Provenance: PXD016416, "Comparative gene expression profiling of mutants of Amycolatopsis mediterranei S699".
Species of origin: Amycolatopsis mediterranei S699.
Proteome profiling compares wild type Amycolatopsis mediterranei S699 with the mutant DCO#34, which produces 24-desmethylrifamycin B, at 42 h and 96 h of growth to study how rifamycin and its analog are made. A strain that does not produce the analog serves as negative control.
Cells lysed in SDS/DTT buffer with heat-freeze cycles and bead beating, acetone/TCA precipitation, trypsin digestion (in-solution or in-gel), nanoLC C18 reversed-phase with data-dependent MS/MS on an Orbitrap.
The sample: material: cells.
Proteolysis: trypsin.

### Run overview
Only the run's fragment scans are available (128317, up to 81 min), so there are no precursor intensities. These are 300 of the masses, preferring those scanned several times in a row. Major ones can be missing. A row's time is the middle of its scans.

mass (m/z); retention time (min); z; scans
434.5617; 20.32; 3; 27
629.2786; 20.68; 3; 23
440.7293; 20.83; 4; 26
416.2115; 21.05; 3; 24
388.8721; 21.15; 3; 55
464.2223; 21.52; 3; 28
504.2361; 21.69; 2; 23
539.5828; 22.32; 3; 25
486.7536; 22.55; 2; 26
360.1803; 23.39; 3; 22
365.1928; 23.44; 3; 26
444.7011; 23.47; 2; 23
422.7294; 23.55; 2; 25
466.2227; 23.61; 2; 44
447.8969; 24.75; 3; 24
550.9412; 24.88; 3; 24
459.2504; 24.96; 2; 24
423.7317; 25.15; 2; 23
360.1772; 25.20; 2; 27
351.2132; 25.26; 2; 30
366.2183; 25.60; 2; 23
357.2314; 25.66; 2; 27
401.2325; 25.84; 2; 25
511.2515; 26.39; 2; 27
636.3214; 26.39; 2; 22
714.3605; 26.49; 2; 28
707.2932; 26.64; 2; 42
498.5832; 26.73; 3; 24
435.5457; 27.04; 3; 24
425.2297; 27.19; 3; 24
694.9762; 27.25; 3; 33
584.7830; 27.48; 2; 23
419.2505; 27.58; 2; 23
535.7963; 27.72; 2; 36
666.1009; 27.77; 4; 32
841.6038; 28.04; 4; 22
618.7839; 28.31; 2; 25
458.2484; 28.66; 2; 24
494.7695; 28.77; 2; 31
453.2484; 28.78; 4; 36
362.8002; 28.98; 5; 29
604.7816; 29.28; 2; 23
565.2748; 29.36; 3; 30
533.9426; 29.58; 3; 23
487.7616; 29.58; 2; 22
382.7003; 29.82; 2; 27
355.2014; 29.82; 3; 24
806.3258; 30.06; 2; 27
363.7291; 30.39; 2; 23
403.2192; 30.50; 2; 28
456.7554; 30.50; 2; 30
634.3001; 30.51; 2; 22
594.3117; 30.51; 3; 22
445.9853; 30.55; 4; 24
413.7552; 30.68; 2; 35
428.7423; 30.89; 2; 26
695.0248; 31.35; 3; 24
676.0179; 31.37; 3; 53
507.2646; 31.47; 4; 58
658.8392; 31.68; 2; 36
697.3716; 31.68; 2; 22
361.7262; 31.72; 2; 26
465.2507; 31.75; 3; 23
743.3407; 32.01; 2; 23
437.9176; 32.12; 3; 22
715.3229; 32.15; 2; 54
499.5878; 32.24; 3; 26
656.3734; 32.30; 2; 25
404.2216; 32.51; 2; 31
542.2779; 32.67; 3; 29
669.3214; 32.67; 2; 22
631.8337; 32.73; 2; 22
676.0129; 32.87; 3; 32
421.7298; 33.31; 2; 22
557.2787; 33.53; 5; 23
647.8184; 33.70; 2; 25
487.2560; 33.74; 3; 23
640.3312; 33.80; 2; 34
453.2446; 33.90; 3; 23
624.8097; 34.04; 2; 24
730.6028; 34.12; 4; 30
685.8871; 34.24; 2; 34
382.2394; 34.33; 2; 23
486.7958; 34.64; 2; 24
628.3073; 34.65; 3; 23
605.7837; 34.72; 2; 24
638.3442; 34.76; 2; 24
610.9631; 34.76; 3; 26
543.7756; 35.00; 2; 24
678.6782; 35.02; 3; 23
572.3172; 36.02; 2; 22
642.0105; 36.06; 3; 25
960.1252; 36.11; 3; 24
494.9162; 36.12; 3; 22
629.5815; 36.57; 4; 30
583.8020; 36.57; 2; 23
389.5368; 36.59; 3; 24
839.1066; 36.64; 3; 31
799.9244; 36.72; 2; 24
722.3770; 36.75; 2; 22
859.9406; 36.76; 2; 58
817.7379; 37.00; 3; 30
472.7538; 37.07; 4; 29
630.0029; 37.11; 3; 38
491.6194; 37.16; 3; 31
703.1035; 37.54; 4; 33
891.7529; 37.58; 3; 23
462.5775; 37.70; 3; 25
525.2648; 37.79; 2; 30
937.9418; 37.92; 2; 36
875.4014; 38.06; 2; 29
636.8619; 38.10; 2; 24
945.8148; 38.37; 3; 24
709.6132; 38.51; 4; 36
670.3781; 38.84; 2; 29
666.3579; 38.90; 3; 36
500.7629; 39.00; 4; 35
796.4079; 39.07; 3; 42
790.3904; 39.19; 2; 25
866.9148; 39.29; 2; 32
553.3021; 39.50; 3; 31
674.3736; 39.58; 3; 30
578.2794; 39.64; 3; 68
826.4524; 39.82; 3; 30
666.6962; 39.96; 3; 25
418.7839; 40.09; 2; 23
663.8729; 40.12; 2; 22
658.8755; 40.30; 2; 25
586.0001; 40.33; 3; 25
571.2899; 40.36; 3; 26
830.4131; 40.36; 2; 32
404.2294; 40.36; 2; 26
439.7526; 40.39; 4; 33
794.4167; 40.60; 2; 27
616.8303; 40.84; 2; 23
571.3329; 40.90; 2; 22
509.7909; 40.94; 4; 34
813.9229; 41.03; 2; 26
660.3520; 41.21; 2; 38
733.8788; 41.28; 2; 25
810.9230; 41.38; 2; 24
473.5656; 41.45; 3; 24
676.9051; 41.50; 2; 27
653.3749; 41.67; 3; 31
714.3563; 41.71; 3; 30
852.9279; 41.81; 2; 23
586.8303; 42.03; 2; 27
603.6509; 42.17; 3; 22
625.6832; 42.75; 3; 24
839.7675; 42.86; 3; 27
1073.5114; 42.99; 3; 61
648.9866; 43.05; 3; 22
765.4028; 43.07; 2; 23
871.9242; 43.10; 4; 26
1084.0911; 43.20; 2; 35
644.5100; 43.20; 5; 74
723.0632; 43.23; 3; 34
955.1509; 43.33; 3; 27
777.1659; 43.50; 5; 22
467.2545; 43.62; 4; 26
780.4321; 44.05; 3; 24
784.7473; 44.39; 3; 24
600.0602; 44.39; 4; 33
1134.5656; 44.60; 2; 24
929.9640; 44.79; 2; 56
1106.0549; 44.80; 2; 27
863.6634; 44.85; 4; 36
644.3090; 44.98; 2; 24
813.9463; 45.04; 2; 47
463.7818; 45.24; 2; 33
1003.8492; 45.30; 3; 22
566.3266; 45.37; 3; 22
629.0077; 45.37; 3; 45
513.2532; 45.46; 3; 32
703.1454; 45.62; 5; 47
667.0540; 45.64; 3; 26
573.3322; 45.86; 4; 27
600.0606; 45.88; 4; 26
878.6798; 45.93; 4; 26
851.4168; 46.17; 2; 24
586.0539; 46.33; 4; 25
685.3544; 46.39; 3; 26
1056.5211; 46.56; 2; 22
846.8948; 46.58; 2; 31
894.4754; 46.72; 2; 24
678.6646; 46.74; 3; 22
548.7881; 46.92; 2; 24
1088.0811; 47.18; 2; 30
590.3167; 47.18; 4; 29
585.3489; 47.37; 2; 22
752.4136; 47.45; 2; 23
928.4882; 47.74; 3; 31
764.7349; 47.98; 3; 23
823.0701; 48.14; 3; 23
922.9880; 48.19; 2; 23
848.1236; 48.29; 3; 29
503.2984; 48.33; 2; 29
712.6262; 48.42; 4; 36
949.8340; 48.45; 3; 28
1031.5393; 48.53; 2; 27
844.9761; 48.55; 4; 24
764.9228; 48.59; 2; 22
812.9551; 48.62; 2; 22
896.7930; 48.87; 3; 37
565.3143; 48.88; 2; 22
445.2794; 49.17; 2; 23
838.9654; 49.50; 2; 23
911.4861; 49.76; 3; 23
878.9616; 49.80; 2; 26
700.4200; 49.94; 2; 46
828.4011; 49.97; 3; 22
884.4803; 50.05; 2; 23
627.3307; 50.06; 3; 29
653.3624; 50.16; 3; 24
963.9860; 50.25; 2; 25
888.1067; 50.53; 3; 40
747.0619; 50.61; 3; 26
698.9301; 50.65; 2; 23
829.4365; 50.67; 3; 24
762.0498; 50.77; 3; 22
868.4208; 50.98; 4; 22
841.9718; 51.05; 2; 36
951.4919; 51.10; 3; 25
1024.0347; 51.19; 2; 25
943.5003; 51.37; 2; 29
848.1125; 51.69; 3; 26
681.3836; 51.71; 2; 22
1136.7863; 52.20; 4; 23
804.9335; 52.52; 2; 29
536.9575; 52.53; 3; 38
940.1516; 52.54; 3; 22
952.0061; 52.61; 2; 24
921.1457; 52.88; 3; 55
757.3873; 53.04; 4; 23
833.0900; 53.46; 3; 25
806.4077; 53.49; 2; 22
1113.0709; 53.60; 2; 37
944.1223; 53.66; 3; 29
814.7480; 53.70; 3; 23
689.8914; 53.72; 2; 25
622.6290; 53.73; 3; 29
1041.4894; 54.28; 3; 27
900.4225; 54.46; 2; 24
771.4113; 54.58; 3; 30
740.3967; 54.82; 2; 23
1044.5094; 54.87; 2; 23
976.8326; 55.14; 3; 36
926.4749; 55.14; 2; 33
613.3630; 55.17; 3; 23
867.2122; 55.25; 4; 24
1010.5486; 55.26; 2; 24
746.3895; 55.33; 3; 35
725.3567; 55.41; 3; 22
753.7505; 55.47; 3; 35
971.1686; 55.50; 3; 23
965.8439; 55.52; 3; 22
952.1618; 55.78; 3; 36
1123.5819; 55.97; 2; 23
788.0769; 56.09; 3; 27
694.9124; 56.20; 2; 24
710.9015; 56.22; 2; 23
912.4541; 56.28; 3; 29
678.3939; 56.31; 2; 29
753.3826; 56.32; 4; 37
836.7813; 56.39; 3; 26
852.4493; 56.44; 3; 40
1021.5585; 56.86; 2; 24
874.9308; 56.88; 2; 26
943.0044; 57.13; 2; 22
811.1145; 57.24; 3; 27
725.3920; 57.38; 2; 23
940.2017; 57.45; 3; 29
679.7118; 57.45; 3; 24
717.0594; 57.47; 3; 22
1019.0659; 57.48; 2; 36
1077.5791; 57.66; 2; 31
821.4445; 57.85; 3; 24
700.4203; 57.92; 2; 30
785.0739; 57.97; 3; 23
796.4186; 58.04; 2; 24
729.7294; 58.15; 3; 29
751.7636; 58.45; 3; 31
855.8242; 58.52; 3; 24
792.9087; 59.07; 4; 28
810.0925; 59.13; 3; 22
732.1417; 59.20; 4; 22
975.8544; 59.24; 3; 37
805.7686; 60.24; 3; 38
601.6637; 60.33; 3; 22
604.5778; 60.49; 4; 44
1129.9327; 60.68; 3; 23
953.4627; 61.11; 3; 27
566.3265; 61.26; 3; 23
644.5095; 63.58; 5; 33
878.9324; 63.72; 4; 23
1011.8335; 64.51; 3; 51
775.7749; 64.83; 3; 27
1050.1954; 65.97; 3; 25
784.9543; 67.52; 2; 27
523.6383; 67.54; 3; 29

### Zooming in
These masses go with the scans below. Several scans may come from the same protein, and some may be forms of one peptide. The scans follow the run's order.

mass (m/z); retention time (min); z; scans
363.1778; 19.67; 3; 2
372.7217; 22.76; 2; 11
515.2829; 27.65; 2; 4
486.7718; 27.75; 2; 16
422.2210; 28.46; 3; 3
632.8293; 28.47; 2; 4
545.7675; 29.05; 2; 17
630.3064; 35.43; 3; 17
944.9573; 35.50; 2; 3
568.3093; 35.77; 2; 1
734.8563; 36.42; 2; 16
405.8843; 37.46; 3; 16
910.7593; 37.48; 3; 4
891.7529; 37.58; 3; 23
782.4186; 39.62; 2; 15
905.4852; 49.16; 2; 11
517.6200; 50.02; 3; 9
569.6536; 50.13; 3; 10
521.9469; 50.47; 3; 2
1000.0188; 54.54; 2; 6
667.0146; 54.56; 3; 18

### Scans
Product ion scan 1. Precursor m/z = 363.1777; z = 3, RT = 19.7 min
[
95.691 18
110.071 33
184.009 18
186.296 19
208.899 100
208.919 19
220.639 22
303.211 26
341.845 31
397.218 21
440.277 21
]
Interpreted peaks: {"y2 +KR": 303.211, "y3 +H": 440.277, "y3++": 220.639, "y6-H2O++": 397.218, "p-CH4SO+++": 341.845, "imm H": 110.071}
Likeliest peptide: M(ox)EEELHKR, good, 90%
Protein: ATP-dependent Clp protease ATP-binding subunit ClpC (RAM_44790, A0A9R0P745)

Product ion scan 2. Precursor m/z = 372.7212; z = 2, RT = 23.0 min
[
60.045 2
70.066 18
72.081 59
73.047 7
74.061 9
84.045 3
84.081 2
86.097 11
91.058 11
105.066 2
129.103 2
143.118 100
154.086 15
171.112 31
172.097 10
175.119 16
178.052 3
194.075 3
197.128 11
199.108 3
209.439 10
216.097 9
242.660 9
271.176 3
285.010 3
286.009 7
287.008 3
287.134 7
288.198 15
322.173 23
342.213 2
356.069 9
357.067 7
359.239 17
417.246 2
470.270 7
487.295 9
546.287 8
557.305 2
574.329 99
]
Interpreted peaks: {"y1 +R": 175.119, "y2 +I": 288.198, "y3 +A": 359.239, "y4 +Q": 487.295, "y5 +S": 574.329, "b2 +AV": 171.112, "y2-NH3": 271.176, "y3-NH3": 342.213, "y4-NH3": 470.270, "y5-NH3": 557.305, "a2": 143.118, "internal SQ": 216.097, "internal SQA": 287.134, "imm S": 60.045, "imm V": 72.081, "imm Q-NH3": 84.045, "imm L/I": 86.097}
Likeliest peptide: AVSQAIR, firm, 98%
Protein: ATP-dependent Clp protease ATP-binding subunit ClpC (RAM_44790, A0A9R0P745)

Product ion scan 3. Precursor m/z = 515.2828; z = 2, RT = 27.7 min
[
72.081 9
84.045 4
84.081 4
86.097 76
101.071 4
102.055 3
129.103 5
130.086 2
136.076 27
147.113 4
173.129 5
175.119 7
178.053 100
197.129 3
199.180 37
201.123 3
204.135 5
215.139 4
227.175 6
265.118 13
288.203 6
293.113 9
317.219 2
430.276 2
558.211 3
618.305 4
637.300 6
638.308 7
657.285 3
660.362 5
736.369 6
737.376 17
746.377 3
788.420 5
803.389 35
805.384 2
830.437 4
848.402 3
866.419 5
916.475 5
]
Interpreted peaks: {"y1 +K": 147.113, "y3 +AV": 317.219, "y5 +ED(cam)": 618.305, "y7 +GQ": 803.389, "y8 +I": 916.475, "b2 +II": 227.175, "y1-H2O": 129.103, "y1-NH3": 130.086, "b8-NH3": 866.419, "a2": 199.180, "imm V": 72.081, "imm E-H2O": 84.045, "imm K-NH3": 84.081, "imm L/I": 86.097, "imm Q": 101.071, "imm E": 102.055}
Likeliest peptide: IIGQED(cam)AVK, tentative, 40% / IIGQE(cam)DAVK, speculative, 35%
Localization is not certain.
Protein: ATP-dependent Clp protease ATP-binding subunit ClpC (RAM_44790, A0A9R0P745), if the peptide is right

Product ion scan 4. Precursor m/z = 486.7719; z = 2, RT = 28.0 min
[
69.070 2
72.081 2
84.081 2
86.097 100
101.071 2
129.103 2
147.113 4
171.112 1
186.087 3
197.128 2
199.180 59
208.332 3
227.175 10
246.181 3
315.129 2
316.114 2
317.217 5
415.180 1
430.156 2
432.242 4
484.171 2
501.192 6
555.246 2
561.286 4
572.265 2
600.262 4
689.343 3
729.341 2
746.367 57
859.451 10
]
Interpreted peaks: {"y1 +K": 147.113, "y2 +V": 246.181, "y3 +A": 317.217, "y4 +D": 432.242, "y5 +E": 561.286, "y6 +Q": 689.343, "y7 +G": 746.367, "y8 +I": 859.451, "b2 +II": 227.175, "y1-H2O": 129.103, "y7-NH3": 729.341, "a2": 199.180, "internal IG": 171.112, "internal GQ": 186.087, "internal GQE": 315.129, "internal EDA": 316.114, "internal EDAV": 415.180, "internal GQED": 430.156, "imm V": 72.081, "imm K-NH3": 84.081, "imm L/I": 86.097, "imm Q": 101.071}
Likeliest peptide: IIGQEDAVK, firm, 99%
Protein: ATP-dependent Clp protease ATP-binding subunit ClpC (RAM_44790, A0A9R0P745)

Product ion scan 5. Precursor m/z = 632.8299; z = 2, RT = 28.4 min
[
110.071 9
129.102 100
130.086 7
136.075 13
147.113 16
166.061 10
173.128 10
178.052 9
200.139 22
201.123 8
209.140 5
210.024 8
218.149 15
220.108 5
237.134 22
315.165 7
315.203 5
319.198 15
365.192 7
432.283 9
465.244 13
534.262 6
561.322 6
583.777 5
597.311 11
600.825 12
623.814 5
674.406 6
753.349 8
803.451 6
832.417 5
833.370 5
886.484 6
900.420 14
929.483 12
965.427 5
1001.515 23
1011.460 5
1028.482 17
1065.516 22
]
Interpreted peaks: {"y1 +K": 147.113, "y2 +A": 218.149, "y3 +T": 319.198, "y4 +L": 432.283, "y5 +E": 561.322, "y6 +L": 674.406, "y7 +E": 803.451, "y9 +DM(ox)": 1065.516, "y10++ +K": 597.311, "b2 +AK": 200.139, "b3 +D": 315.165, "b7": 833.370, "y1-H2O": 129.102, "y1-NH3": 130.086, "y2-NH3": 201.123, "y8-CH4SO": 886.484, "y9-CH4SO": 1001.515, "p-CH4SO++": 600.825, "p-H2O++": 623.814}
Likeliest peptide: AKDM(ox)ELELTAK, firm, 99%
Protein: ATP-dependent Clp protease ATP-binding subunit ClpC (RAM_44790, A0A9R0P745)

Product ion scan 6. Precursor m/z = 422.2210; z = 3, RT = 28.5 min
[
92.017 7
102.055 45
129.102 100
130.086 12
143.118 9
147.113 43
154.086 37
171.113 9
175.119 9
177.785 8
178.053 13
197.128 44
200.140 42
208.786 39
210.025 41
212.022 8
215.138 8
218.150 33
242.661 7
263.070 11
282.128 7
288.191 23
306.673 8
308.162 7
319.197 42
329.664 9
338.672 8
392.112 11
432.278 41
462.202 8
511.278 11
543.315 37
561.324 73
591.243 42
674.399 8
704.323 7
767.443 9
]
The same neutral mass as scan 5, in a different charge state and at about the same time. Recurring here: scan 5's b2, y1, y2, y3, y4 and y5.
Interpreted peaks: {"y1 +K": 147.113, "y2 +A": 218.150, "y3 +T": 319.197, "y4 +L": 432.278, "y5 +E": 561.324, "b2 +AK": 200.140, "b4 +DM(ox)": 462.202, "b5 +E": 591.243, "b6 +L": 704.323, "y1-H2O": 129.102, "y1-NH3": 130.086, "y5-H2O": 543.315, "internal LT-H2O": 197.128, "internal LT": 215.138, "internal DM(ox)": 263.070, "internal DM(ox)E": 392.112, "imm E": 102.055}
Likeliest peptide: AKDM(ox)ELELTAK, firm, 99%
Protein: ATP-dependent Clp protease ATP-binding subunit ClpC (RAM_44790, A0A9R0P745)

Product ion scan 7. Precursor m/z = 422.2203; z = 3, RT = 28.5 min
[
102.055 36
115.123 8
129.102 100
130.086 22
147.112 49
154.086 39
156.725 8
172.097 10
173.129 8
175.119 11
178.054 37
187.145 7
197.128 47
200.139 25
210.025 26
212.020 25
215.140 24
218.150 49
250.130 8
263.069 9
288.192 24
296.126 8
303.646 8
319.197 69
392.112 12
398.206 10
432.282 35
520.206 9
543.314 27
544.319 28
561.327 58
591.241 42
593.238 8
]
Same precursor as scan 6 and at about the same time. Recurring here: that scan's b2, b5, y1, y2, y3, y4 and y5.
Interpreted peaks: {"y1 +K": 147.112, "y2 +A": 218.150, "y3 +T": 319.197, "y4 +L": 432.282, "y5 +E": 561.327, "b2 +AK": 200.139, "b5 +DM(ox)E": 591.241, "b5++": 296.126, "y1-H2O": 129.102, "y1-NH3": 130.086, "y5-H2O": 543.314, "b4-CH4SO": 398.206, "internal LT-CO": 187.145, "internal LT-H2O": 197.128, "internal LT": 215.140, "internal DM(ox)": 263.069, "internal DM(ox)E": 392.112, "internal KDM(ox)E": 520.206, "imm E": 102.055}
Likeliest peptide: AKDM(ox)ELELTAK, firm, 99%
Protein: ATP-dependent Clp protease ATP-binding subunit ClpC (RAM_44790, A0A9R0P745)

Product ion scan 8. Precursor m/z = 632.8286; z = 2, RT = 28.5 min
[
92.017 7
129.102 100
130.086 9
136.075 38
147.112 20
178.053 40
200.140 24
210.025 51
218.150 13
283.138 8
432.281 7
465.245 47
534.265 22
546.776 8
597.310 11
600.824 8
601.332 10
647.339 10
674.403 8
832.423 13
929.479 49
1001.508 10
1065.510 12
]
Same neutral mass as scan 6, in a different charge state and at about the same time. Shared peaks include that scan's b2, y1, y2 and y4.
Interpreted peaks: {"y1 +K": 147.112, "y2 +A": 218.150, "y4 +LT": 432.281, "y6 +LE": 674.403, "y9 +DM(ox)E": 1065.510, "y10++ +K": 597.310, "b2 +AK": 200.140, "y1-H2O": 129.102, "y1-NH3": 130.086, "y9-CH4SO": 1001.508, "p-CH4SO++": 600.824}
Likeliest peptide: AKDM(ox)ELELTAK, firm, 99%
Protein: ATP-dependent Clp protease ATP-binding subunit ClpC (RAM_44790, A0A9R0P745)

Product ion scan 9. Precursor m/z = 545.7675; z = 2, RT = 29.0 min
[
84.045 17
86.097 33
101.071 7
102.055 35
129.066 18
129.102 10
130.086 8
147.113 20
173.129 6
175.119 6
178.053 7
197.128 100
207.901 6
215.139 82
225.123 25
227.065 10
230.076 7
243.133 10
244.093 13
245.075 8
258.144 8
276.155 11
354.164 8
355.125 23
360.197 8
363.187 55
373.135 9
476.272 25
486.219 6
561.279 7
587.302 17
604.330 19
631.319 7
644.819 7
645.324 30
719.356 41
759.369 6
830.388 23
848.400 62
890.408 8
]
Interpreted peaks: {"y1 +K": 147.113, "y2 +E": 276.155, "y3 +S": 363.187, "y4 +L": 476.272, "y5 +Q": 604.330, "y6 +D": 719.356, "y7 +E": 848.400, "b2 +EI": 243.133, "y1-H2O": 129.102, "y1-NH3": 130.086, "y2-H2O": 258.144, "y5-NH3": 587.302, "y7-H2O": 830.388, "b2-H2O": 225.123, "b3-H2O": 354.164, "a1": 102.055, "a2": 215.139, "internal ED-H2O": 227.065, "internal DQ": 244.093, "internal ED": 245.075, "internal EDQ-H2O": 355.125, "internal EDQ": 373.135, "internal IEDQ": 486.219, "imm E-H2O": 84.045, "imm L/I": 86.097, "imm Q": 101.071}
Likeliest peptide: EIEDQLSEK, firm, 99%
Protein: ATP-dependent Clp protease ATP-binding subunit ClpC (RAM_44790, A0A9R0P745)

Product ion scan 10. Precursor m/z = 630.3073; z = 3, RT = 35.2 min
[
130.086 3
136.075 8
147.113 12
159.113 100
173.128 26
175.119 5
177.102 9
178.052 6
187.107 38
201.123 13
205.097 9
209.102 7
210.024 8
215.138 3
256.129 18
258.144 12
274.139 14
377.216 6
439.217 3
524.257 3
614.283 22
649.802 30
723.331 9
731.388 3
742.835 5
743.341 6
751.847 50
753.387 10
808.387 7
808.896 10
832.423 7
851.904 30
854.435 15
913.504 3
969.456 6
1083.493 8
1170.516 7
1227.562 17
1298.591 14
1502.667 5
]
Interpreted peaks: {"y1 +K": 147.113, "y3 +YE": 439.217, "y6 +GTR": 753.387, "y7 +T": 854.435, "y8 +D": 969.456, "y9 +N": 1083.493, "y11 +GS": 1227.562, "y11++": 614.283, "y12 +A": 1298.591, "y12++": 649.802, "y13++ +F": 723.331, "y14 +G": 1502.667, "y14++": 751.847, "y15++ +L": 808.387, "y16++ +S": 851.904, "b2 +SV": 187.107, "b3 +S": 274.139, "y1-NH3": 130.086, "y2-H2O": 258.144, "y14-H2O++": 742.835, "y14-NH3++": 743.341, "b3-H2O": 256.129, "a2": 159.113, "internal SL-CO": 173.128, "internal GF-CO": 177.102, "internal SL": 201.123, "internal GF": 205.097, "imm Y": 136.075}
Likeliest peptide: SVSLGFAGSNDTGTRYEK, firm, 99%
Protein: ATP-dependent Clp protease ATP-binding subunit ClpC (RAM_44790, A0A9R0P745)

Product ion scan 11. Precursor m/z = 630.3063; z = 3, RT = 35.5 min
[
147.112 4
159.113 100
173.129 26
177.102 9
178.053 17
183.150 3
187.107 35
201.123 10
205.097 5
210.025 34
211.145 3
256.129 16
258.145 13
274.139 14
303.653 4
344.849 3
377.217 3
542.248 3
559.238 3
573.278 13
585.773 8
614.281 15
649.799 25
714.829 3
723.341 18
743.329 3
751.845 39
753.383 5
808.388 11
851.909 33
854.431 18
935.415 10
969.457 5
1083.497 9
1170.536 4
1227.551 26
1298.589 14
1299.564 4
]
Same precursor as scan 10 and at about the same time. The peaks in common include scan 10's y11, y11++, y12, y12++, y13++, y14++, y15++ and y16++.
Interpreted peaks: {"y1 +K": 147.112, "y6": 753.383, "y7 +T": 854.431, "y8 +D": 969.457, "y9 +N": 1083.497, "y9++": 542.248, "y10 +S": 1170.536, "y10++": 585.773, "y11 +G": 1227.551, "y11++": 614.281, "y12 +A": 1298.589, "y12++": 649.799, "y13++ +F": 723.341, "y14++ +G": 751.845, "y15++ +L": 808.388, "y16++ +S": 851.909, "b2 +SV": 187.107, "b3 +S": 274.139, "y2-H2O": 258.145, "y13-NH3++": 714.829, "y14-NH3++": 743.329, "b3-H2O": 256.129, "a2": 159.113, "internal SL-CO": 173.129, "internal GF-CO": 177.102, "internal SL": 201.123, "internal GF": 205.097}
Likeliest peptide: SVSLGFAGSNDTGTRYEK, firm, 99%
Protein: ATP-dependent Clp protease ATP-binding subunit ClpC (RAM_44790, A0A9R0P745)

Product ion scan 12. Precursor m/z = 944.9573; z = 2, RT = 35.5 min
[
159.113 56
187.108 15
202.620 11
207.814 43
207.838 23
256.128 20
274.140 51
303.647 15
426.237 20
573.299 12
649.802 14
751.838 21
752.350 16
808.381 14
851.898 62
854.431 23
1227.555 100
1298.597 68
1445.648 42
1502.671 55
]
Same neutral mass as scan 10, at another charge and at about the same time. Shared peaks include scan 10's y7, y11, y12, y12++, y14, y14++, y15++ and y16++.
Interpreted peaks: {"y7": 854.431, "y11": 1227.555, "y12 +A": 1298.597, "y12++": 649.802, "y13 +F": 1445.648, "y14 +G": 1502.671, "y14++": 751.838, "y15++ +L": 808.381, "y16++ +S": 851.898, "b2 +SV": 187.108, "b3 +S": 274.140, "b3-H2O": 256.128, "b5-H2O": 426.237, "b6-H2O": 573.299, "a2": 159.113}
Likeliest peptide: SVSLGFAGSNDTGTRYEK, good, 90%
Protein: ATP-dependent Clp protease ATP-binding subunit ClpC (RAM_44790, A0A9R0P745)

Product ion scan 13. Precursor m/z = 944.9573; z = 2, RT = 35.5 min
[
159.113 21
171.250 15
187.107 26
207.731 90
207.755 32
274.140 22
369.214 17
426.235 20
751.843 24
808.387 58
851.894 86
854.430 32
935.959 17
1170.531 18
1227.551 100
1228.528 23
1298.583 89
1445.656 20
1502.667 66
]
Same precursor as scan 12 and at about the same time. The peaks in common include scan 12's y7, y11, y12, y13, y14, y14++, y15++ and y16++.
Interpreted peaks: {"y7": 854.430, "y10 +SND": 1170.531, "y11 +G": 1227.551, "y12 +A": 1298.583, "y13 +F": 1445.656, "y14 +G": 1502.667, "y14++": 751.843, "y15++ +L": 808.387, "y16++ +S": 851.894, "b2 +SV": 187.107, "b3 +S": 274.140, "b4-H2O": 369.214, "b5-H2O": 426.235, "a2": 159.113}
Likeliest peptide: SVSLGFAGSNDTGTRYEK, good, 90%
Protein: ATP-dependent Clp protease ATP-binding subunit ClpC (RAM_44790, A0A9R0P745)

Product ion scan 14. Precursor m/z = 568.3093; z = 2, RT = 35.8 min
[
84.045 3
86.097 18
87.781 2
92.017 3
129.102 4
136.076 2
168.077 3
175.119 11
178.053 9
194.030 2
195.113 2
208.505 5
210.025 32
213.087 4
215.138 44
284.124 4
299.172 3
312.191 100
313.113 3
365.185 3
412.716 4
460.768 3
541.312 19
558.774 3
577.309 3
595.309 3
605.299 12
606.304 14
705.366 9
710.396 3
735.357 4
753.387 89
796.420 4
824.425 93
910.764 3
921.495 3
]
Interpreted peaks: {"y2 +PV": 215.138, "y3 +P": 312.191, "y6 +PDA": 595.309, "b5": 541.312, "b7 +PD": 753.387, "b8 +A": 824.425, "b8++": 412.716, "internal PP": 195.113, "internal PD": 213.087, "internal PDA": 284.124, "imm L/I": 86.097}
Likeliest peptide: RPSSIPDAPPV, fair, 75%
Protein: ATP-dependent Clp protease ATP-binding subunit ClpC (RAM_44790, A0A9R0P745), if the peptide is right

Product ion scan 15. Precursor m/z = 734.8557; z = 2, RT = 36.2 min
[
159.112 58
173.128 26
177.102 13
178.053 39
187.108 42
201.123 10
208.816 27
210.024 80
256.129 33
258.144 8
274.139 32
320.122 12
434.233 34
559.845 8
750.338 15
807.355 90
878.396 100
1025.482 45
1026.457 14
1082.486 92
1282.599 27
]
Relative to scan 11, the neutral mass is about 420.20 Da lighter. Shared peaks include that scan's b2 and b3. Shifted by that mass: that scan's y7 to 434.233 (y4 here), y10 to 750.338 (y7 here), y11 to 807.355 (y8 here), y12 to 878.396 (y9 here).
Interpreted peaks: {"y4": 434.233, "y7 +SND": 750.338, "y8 +G": 807.355, "y9 +A": 878.396, "y11 +GF": 1082.486, "y13 +SL": 1282.599, "b2 +SV": 187.108, "b3 +S": 274.139, "b3-H2O": 256.129, "a2": 159.112, "internal SL-CO": 173.128, "internal SL": 201.123, "internal SLG": 258.144}
Likeliest peptide: SVSLGFAGSNDTGTR, firm, 99%
Protein: ATP-dependent Clp protease ATP-binding subunit ClpC (RAM_44790, A0A9R0P745)

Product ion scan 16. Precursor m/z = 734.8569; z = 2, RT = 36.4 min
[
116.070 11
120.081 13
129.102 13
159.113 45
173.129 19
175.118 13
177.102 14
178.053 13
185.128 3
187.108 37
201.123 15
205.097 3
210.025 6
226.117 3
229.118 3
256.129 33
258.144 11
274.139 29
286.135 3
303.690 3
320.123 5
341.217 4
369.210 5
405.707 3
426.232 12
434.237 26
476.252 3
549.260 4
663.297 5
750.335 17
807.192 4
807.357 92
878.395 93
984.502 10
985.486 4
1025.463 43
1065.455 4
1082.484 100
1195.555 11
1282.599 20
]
The same precursor as scan 15 and at about the same time. Shared peaks include that scan's b2, b3, y4, y7, y8, y9, y11 and y13.
Interpreted peaks: {"y1 +R": 175.118, "y4 +TGT": 434.237, "y5 +D": 549.260, "y6 +N": 663.297, "y7 +S": 750.335, "y8 +G": 807.357, "y9 +A": 878.395, "y10 +F": 1025.463, "y11 +G": 1082.484, "y13 +SL": 1282.599, "b2 +SV": 187.108, "b3 +S": 274.139, "y11-NH3": 1065.455, "b3-H2O": 256.129, "b4-H2O": 369.210, "b5-H2O": 426.232, "a2": 159.113, "internal SL-CO": 173.129, "internal GF-CO": 177.102, "internal SL": 201.123, "internal GF": 205.097, "internal SLG": 258.144, "imm F": 120.081}
Likeliest peptide: SVSLGFAGSNDTGTR, firm, 99%
Protein: ATP-dependent Clp protease ATP-binding subunit ClpC (RAM_44790, A0A9R0P745)

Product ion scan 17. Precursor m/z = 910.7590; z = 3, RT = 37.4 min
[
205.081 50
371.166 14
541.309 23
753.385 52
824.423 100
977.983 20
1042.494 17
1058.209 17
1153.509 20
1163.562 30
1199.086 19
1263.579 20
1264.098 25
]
Interpreted peaks: {"y2 +GE": 205.081, "b5": 541.309, "b7 +PD": 753.385, "b8 +A": 824.423, "b19++": 977.983, "b23++": 1163.562, "b24++ +A": 1199.086, "b25++ +E": 1263.579}
Likeliest peptide: RPSSIPDAPPVSIGAGH(cam)EEQGGEAEGE, speculative, 15% / RPSSIPDAPPVSIGAGHE(cam)EQGGEAEGE, speculative, 10% / RPSSIPDAPPVSIGAGHEE(cam)QGGEAEGE, speculative, 10%
Localization is not certain.
Protein: ATP-dependent Clp protease ATP-binding subunit ClpC (RAM_44790, A0A9R0P745), if the peptide is right

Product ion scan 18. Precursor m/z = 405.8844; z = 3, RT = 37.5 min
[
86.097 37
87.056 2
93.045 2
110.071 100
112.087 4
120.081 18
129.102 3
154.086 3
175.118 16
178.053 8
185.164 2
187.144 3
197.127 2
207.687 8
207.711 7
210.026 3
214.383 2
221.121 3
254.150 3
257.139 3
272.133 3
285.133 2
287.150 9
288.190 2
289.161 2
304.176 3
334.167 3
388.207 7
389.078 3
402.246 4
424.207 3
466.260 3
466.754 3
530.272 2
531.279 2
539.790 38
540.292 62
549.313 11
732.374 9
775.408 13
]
Interpreted peaks: {"y1 +R": 175.118, "y2 +N": 289.161, "y3 +L": 402.246, "y4 +F": 549.313, "y6 +PE": 775.408, "y6++": 388.207, "y7++ +R": 466.260, "y8++ +F": 539.790, "b2 +HF": 285.133, "b3++ +R": 221.121, "b5++ +PE": 334.167, "y2-NH3": 272.133, "y8-NH3++": 531.279, "b3-NH3": 424.207, "a2": 257.139, "internal FR": 304.176, "internal FRPE": 530.272, "imm L/I": 86.097, "imm N": 87.056, "imm H": 110.071, "imm R-NH3": 112.087, "imm F": 120.081}
Likeliest peptide: HFRPEFLNR, firm, 99%
Protein: ATP-dependent Clp protease ATP-binding subunit ClpC (RAM_44790, A0A9R0P745)

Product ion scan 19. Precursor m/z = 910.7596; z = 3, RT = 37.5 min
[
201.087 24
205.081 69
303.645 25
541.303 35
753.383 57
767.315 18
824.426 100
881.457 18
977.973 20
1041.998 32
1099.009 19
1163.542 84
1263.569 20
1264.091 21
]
Interpreted peaks: {"y2 +GE": 205.081, "b5": 541.303, "b7 +PD": 753.383, "b8 +A": 824.426, "b19++": 977.973, "b20++ +Q": 1041.998, "b22++ +GG": 1099.009, "b23++ +E": 1163.542, "b25++ +AE": 1263.569}
Likeliest peptide: RPSSIPDAPPVSIGAGH(cam)EEQGGEAEGE, speculative, 15% / RPSSIPDAPPVSIGAGHE(cam)EQGGEAEGE, speculative, 10% / RPSSIPDAPPVSIGAGHEE(cam)QGGEAEGE, speculative, 10%
Localization is not certain.
Protein: ATP-dependent Clp protease ATP-binding subunit ClpC (RAM_44790, A0A9R0P745), if the peptide is right

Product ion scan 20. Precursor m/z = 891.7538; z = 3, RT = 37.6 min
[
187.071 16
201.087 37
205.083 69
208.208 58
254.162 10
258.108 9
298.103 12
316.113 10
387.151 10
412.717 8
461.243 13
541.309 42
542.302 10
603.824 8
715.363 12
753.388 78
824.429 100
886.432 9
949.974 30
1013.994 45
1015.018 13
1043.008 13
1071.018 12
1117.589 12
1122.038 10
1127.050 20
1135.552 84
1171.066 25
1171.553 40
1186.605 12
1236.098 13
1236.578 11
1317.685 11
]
Interpreted peaks: {"y2 +GE": 205.083, "b2 +RP": 254.162, "b5 +SSI": 541.309, "b7 +PD": 753.388, "b8 +A": 824.429, "b8++": 412.717, "b9++ +P": 461.243, "b11 +PV": 1117.589, "y2-H2O": 187.071, "y3-H2O": 316.113, "y4-H2O": 387.151, "b12-H2O": 1186.605, "internal EA": 201.087, "internal EQ": 258.108}
Likeliest peptide: RPSSIPDAPPVSIGAGHEEQGGEAEGE, good, 90%
Protein: ATP-dependent Clp protease ATP-binding subunit ClpC (RAM_44790, A0A9R0P745)

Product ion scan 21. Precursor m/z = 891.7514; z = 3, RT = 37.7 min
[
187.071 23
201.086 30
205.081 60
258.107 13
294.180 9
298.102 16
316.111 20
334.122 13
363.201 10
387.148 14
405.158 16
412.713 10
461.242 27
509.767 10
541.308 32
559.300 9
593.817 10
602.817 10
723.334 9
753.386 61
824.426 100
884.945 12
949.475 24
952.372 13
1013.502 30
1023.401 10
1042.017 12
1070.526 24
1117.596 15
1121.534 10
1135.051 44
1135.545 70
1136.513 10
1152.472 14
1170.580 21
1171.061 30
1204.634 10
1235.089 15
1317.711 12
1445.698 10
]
Same precursor as scan 20 and at about the same time. Recurring here: that scan's b5, b7, b8, b8++, b9++, b11 and y2.
Interpreted peaks: {"y2 +GE": 205.081, "y3 +E": 334.122, "y4 +A": 405.158, "b5": 541.308, "b7 +PD": 753.386, "b8 +A": 824.426, "b8++": 412.713, "b9++ +P": 461.242, "b10++ +P": 509.767, "b11 +V": 1117.596, "b11++": 559.300, "b12 +S": 1204.634, "b12++": 602.817, "b13 +I": 1317.711, "b18++": 884.945, "b19++ +E": 949.475, "b20++ +Q": 1013.502, "b21++ +G": 1042.017, "b22++ +G": 1070.526, "b23++ +E": 1135.051, "b24++ +A": 1170.580, "b25++ +E": 1235.089, "y2-H2O": 187.071, "y3-H2O": 316.111, "y4-H2O": 387.148, "b12-H2O++": 593.817, "internal EA": 201.086, "internal EQ": 258.107, "internal PPV": 294.180, "b23++ isotope": 1135.545}
Likeliest peptide: RPSSIPDAPPVSIGAGHEEQGGEAEGE, firm, 99%
Protein: ATP-dependent Clp protease ATP-binding subunit ClpC (RAM_44790, A0A9R0P745)

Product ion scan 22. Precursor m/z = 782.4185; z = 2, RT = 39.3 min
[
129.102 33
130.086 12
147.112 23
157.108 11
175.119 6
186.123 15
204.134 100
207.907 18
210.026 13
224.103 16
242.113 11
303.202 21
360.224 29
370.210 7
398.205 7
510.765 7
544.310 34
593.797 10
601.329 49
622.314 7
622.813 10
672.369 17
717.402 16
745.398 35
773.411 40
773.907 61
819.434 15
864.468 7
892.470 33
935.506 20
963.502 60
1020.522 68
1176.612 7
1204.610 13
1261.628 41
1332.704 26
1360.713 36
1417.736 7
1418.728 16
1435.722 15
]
Interpreted peaks: {"y1 +K": 147.112, "y2 +G": 204.134, "y3 +V": 303.202, "y4 +G": 360.224, "y6 +PS": 544.310, "y7 +G": 601.329, "y8 +A": 672.369, "y9 +F": 819.434, "b7": 745.398, "b8 +F": 892.470, "b9 +A": 963.502, "b10 +G": 1020.522, "b10++": 510.765, "b12 +PS": 1204.610, "b13 +G": 1261.628, "b14 +V": 1360.713, "y1-H2O": 129.102, "y1-NH3": 130.086, "y2-H2O": 186.123, "b12-H2O++": 593.797, "b13-H2O++": 622.314, "b13-NH3++": 622.813, "a7": 717.402, "a8": 864.468, "a9": 935.506, "a12": 1176.612, "a14": 1332.704, "p-H2O++": 773.411, "p-NH3++": 773.907, "internal PSG-H2O": 224.103, "internal PSG": 242.113, "internal PSGVG": 398.205}
Likeliest peptide: RPSGSFIFAGPSGVGK, firm, 99%
Protein: ATP-dependent Clp protease ATP-binding subunit ClpC (RAM_44790, A0A9R0P745)

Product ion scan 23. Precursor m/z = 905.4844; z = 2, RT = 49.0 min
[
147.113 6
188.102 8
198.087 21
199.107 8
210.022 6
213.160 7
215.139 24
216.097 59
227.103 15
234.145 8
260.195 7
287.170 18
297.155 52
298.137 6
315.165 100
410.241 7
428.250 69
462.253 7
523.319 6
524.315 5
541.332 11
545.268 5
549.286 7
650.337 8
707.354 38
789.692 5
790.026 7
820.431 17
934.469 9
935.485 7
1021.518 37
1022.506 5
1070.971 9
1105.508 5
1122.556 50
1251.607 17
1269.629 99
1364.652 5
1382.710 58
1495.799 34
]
Interpreted peaks: {"y1 +K": 147.113, "y2 +S": 234.145, "y4 +DI": 462.253, "y5 +S": 549.286, "y6 +T": 650.337, "y7 +G": 707.354, "y8 +L": 820.431, "y9 +N": 934.469, "y10 +S": 1021.518, "y11 +T": 1122.556, "y12 +F": 1269.629, "y13 +I": 1382.710, "y14 +L": 1495.799, "b2 +NT": 216.097, "b3 +V": 315.165, "b4 +L": 428.250, "b5 +I": 541.332, "y12-H2O": 1251.607, "b2-H2O": 198.087, "b3-H2O": 297.155, "b3-NH3": 298.137, "b4-H2O": 410.241, "b5-H2O": 523.319, "a2": 188.102, "a3": 287.170, "internal VL": 213.160}
Likeliest peptide: NTVLIFTSNLGTSDISK, firm, 99%
Protein: ATP-dependent Clp protease ATP-binding subunit ClpC (RAM_44790, A0A9R0P745)

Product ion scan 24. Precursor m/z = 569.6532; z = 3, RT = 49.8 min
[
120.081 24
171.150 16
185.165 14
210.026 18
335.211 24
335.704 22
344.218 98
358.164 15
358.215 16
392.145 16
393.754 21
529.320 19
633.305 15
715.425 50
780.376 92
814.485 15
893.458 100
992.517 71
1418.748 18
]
Interpreted peaks: {"y5": 633.305, "y6 +F": 780.376, "y7 +L": 893.458, "y8 +V": 992.517, "b4": 529.320, "b6 +SV": 715.425, "b6++": 358.215, "b7 +V": 814.485, "internal FDE": 392.145, "imm F": 120.081}
Likeliest peptide: RKPFSVVLFDEIEK, good, 90%
Protein: ATP-dependent Clp protease ATP-binding subunit ClpC (RAM_44790, A0A9R0P745)

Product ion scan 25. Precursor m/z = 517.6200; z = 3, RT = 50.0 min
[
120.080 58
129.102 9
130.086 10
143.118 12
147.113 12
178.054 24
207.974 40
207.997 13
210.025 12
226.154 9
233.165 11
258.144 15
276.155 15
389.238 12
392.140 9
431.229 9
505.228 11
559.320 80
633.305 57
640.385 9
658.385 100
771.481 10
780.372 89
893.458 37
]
Relative to scan 24, the neutral mass is about 156.10 Da lighter. Recurring here: scan 24's y5, y6 and y7. Shifted by that mass: scan 24's b6 to 559.320 (b5 here), b7 to 658.385 (b6 here).
Interpreted peaks: {"y1 +K": 147.113, "y2 +E": 276.155, "y3 +I": 389.238, "y5 +DE": 633.305, "y6 +F": 780.372, "y7 +L": 893.458, "b2 +KP": 226.154, "b5 +FSV": 559.320, "b6 +V": 658.385, "b7 +L": 771.481, "y1-H2O": 129.102, "y1-NH3": 130.086, "y2-H2O": 258.144, "b6-H2O": 640.385, "internal PFSV": 431.229, "internal LFDE": 505.228, "imm F": 120.080}
Likeliest peptide: KPFSVVLFDEIEK, firm, 99%
Protein: ATP-dependent Clp protease ATP-binding subunit ClpC (RAM_44790, A0A9R0P745)

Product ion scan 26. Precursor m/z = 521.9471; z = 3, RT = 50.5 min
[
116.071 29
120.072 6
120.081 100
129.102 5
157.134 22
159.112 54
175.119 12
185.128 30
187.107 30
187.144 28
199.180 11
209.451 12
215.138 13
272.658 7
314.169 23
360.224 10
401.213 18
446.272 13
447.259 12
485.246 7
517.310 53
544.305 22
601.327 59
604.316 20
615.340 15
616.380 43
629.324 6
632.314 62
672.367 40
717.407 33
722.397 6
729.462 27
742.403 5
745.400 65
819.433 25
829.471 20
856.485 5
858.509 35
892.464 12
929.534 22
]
The same neutral mass as scan 22, in a different charge state, but 11 min later. Shared peaks include scan 22's b7, b8, y4, y6, y7, y8 and y9.
Interpreted peaks: {"y4": 360.224, "y5 +S": 447.259, "y6 +P": 544.305, "y6++": 272.658, "y7 +G": 601.327, "y8 +A": 672.367, "y9 +F": 819.433, "b5": 485.246, "b6 +F": 632.314, "b7 +I": 745.400, "b8 +F": 892.464, "y1-H2O": 129.102, "y2-NH3": 187.107, "y9-H2O++": 401.213, "a6": 604.316, "a7": 717.407, "imm F": 120.081}
Likeliest peptide: RPSGSFIFAGPSGVGK, firm, 99%
Protein: ATP-dependent Clp protease ATP-binding subunit ClpC (RAM_44790, A0A9R0P745)

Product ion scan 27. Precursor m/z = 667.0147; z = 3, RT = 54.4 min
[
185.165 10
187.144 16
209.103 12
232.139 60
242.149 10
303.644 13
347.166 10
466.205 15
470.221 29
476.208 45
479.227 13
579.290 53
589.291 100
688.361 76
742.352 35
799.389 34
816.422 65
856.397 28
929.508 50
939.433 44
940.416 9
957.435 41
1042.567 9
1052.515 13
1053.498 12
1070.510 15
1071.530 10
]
Interpreted peaks: {"y2 +GR": 232.139, "y3 +D": 347.166, "y4 +E": 476.208, "y5 +L": 589.291, "y6 +V": 688.361, "y7 +Q": 816.422, "y8 +L": 929.508, "b2 +AH": 209.103, "b4 +QE": 466.205, "b5 +I": 579.290, "b6 +Y": 742.352, "b7 +N": 856.397, "b8 +T": 957.435, "b8++": 479.227, "b9 +L": 1070.510, "y7-NH3": 799.389, "b8-H2O": 939.433, "b8-NH3": 940.416, "b8-H2O++": 470.221, "b9-H2O": 1052.515, "b9-NH3": 1053.498, "internal LQ": 242.149}
Likeliest peptide: AHQEIYNTLLQVLEDGR, firm, 99%
Protein: ATP-dependent Clp protease ATP-binding subunit ClpC (RAM_44790, A0A9R0P745)

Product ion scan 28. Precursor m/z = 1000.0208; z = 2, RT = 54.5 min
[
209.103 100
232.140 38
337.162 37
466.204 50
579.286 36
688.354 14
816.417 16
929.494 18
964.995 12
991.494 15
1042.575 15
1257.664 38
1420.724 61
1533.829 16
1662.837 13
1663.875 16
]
Same neutral mass as scan 27, in a different charge state and at about the same time. Shared peaks include that scan's b2, b4, b5, y2, y6, y7 and y8.
Interpreted peaks: {"y2 +GR": 232.140, "y6": 688.354, "y7 +Q": 816.417, "y8 +L": 929.494, "y9 +L": 1042.575, "y11 +NT": 1257.664, "y12 +Y": 1420.724, "y13 +I": 1533.829, "y14 +E": 1662.837, "b2 +AH": 209.103, "b3 +Q": 337.162, "b4 +E": 466.204, "b5 +I": 579.286, "p-NH3++": 991.494}
Likeliest peptide: AHQEIYNTLLQVLEDGR, firm, 99%
Protein: ATP-dependent Clp protease ATP-binding subunit ClpC (RAM_44790, A0A9R0P745)

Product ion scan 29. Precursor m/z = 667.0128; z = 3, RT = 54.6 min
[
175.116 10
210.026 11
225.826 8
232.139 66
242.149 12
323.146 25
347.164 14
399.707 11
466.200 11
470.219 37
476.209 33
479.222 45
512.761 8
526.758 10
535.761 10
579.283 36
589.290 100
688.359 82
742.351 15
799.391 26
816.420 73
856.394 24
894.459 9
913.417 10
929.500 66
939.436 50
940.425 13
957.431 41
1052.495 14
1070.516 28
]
The same precursor as scan 27 and at about the same time. The peaks in common include scan 27's b9, y2, y3, y4, y5, y6, y7 and y8.
Interpreted peaks: {"y1 +R": 175.116, "y2 +G": 232.139, "y3 +D": 347.164, "y4 +E": 476.209, "y5 +L": 589.290, "y6 +V": 688.359, "y7 +Q": 816.420, "y8 +L": 929.500, "b4": 466.200, "b5 +I": 579.283, "b6 +Y": 742.351, "b7 +N": 856.394, "b8 +T": 957.431, "b8++": 479.222, "b9 +L": 1070.516, "b9++": 535.761, "y7-NH3": 799.391, "y7-H2O++": 399.707, "b8-H2O": 939.436, "b8-NH3": 940.425, "b8-H2O++": 470.219, "b9-H2O": 1052.495, "b9-H2O++": 526.758, "internal LQ": 242.149}
Likeliest peptide: AHQEIYNTLLQVLEDGR, firm, 99%
Protein: ATP-dependent Clp protease ATP-binding subunit ClpC (RAM_44790, A0A9R0P745)

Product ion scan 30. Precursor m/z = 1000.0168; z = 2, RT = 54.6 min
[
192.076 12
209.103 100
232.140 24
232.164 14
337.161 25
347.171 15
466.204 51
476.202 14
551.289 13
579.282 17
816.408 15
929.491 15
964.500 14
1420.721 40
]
The same neutral mass as scan 29, at another charge and at about the same time. The peaks in common include scan 29's b4, b5, y2, y3, y4, y7 and y8.
Interpreted peaks: {"y2 +GR": 232.140, "y3 +D": 347.171, "y4 +E": 476.202, "y7 +QVL": 816.408, "y8 +L": 929.491, "y12": 1420.721, "y16++": 964.500, "b2 +AH": 209.103, "b3 +Q": 337.161, "b4 +E": 466.204, "b5 +I": 579.282, "a5": 551.289}
Likeliest peptide: AHQEIYNTLLQVLEDGR, firm, 99%
Protein: ATP-dependent Clp protease ATP-binding subunit ClpC (RAM_44790, A0A9R0P745)

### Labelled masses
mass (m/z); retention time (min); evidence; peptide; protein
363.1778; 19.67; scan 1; M(ox)EEELHKR; ATP-dependent Clp protease ATP-binding subunit ClpC (A0A9R0P745)
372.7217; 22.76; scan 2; AVSQAIR; ATP-dependent Clp protease ATP-binding subunit ClpC (A0A9R0P745)
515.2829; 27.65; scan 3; IIGQED(cam)AVK (only a guess); ATP-dependent Clp protease ATP-binding subunit ClpC (A0A9R0P745), if the peptide is right
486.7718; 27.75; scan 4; IIGQEDAVK; ATP-dependent Clp protease ATP-binding subunit ClpC (A0A9R0P745)
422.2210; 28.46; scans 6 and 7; AKDM(ox)ELELTAK; ATP-dependent Clp protease ATP-binding subunit ClpC (A0A9R0P745)
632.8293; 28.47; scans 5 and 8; AKDM(ox)ELELTAK; ATP-dependent Clp protease ATP-binding subunit ClpC (A0A9R0P745)
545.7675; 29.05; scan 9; EIEDQLSEK; ATP-dependent Clp protease ATP-binding subunit ClpC (A0A9R0P745)
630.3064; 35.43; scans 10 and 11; SVSLGFAGSNDTGTRYEK; ATP-dependent Clp protease ATP-binding subunit ClpC (A0A9R0P745)
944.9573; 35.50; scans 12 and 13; SVSLGFAGSNDTGTRYEK; ATP-dependent Clp protease ATP-binding subunit ClpC (A0A9R0P745)
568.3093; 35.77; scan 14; RPSSIPDAPPV (uncertain); ATP-dependent Clp protease ATP-binding subunit ClpC (A0A9R0P745), if the peptide is right
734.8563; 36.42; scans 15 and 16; SVSLGFAGSNDTGTR; ATP-dependent Clp protease ATP-binding subunit ClpC (A0A9R0P745)
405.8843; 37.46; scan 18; HFRPEFLNR; ATP-dependent Clp protease ATP-binding subunit ClpC (A0A9R0P745)
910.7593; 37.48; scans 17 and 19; RPSSIPDAPPVSIGAGH(cam)EEQGGEAEGE (only a guess); ATP-dependent Clp protease ATP-binding subunit ClpC (A0A9R0P745), if the peptide is right
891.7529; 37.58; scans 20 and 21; RPSSIPDAPPVSIGAGHEEQGGEAEGE; ATP-dependent Clp protease ATP-binding subunit ClpC (A0A9R0P745)
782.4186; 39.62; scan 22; RPSGSFIFAGPSGVGK; ATP-dependent Clp protease ATP-binding subunit ClpC (A0A9R0P745)
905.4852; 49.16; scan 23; NTVLIFTSNLGTSDISK; ATP-dependent Clp protease ATP-binding subunit ClpC (A0A9R0P745)
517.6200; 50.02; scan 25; KPFSVVLFDEIEK; ATP-dependent Clp protease ATP-binding subunit ClpC (A0A9R0P745)
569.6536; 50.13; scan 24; RKPFSVVLFDEIEK; ATP-dependent Clp protease ATP-binding subunit ClpC (A0A9R0P745)
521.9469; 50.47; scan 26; RPSGSFIFAGPSGVGK; ATP-dependent Clp protease ATP-binding subunit ClpC (A0A9R0P745)
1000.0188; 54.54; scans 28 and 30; AHQEIYNTLLQVLEDGR; ATP-dependent Clp protease ATP-binding subunit ClpC (A0A9R0P745)
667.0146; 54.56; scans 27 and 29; AHQEIYNTLLQVLEDGR; ATP-dependent Clp protease ATP-binding subunit ClpC (A0A9R0P745)

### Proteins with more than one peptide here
- Scans 1, 2, 4, 5, 6, 7, 8, 9, 10, 11, 12, 13, 15, 16, 18, 20, 21, 22, 23, 24, 25, 26, 27, 28, 29 and 30: 14 peptides of ATP-dependent Clp protease ATP-binding subunit ClpC (RAM_44790, A0A9R0P745). These scans cover residues 487-510, 521-536, 593-623, 636-670, 682-690, 722-732, 758-766 and 805-831 of its 831 residues. Scans 3, 14, 17 and 19 may belong here too.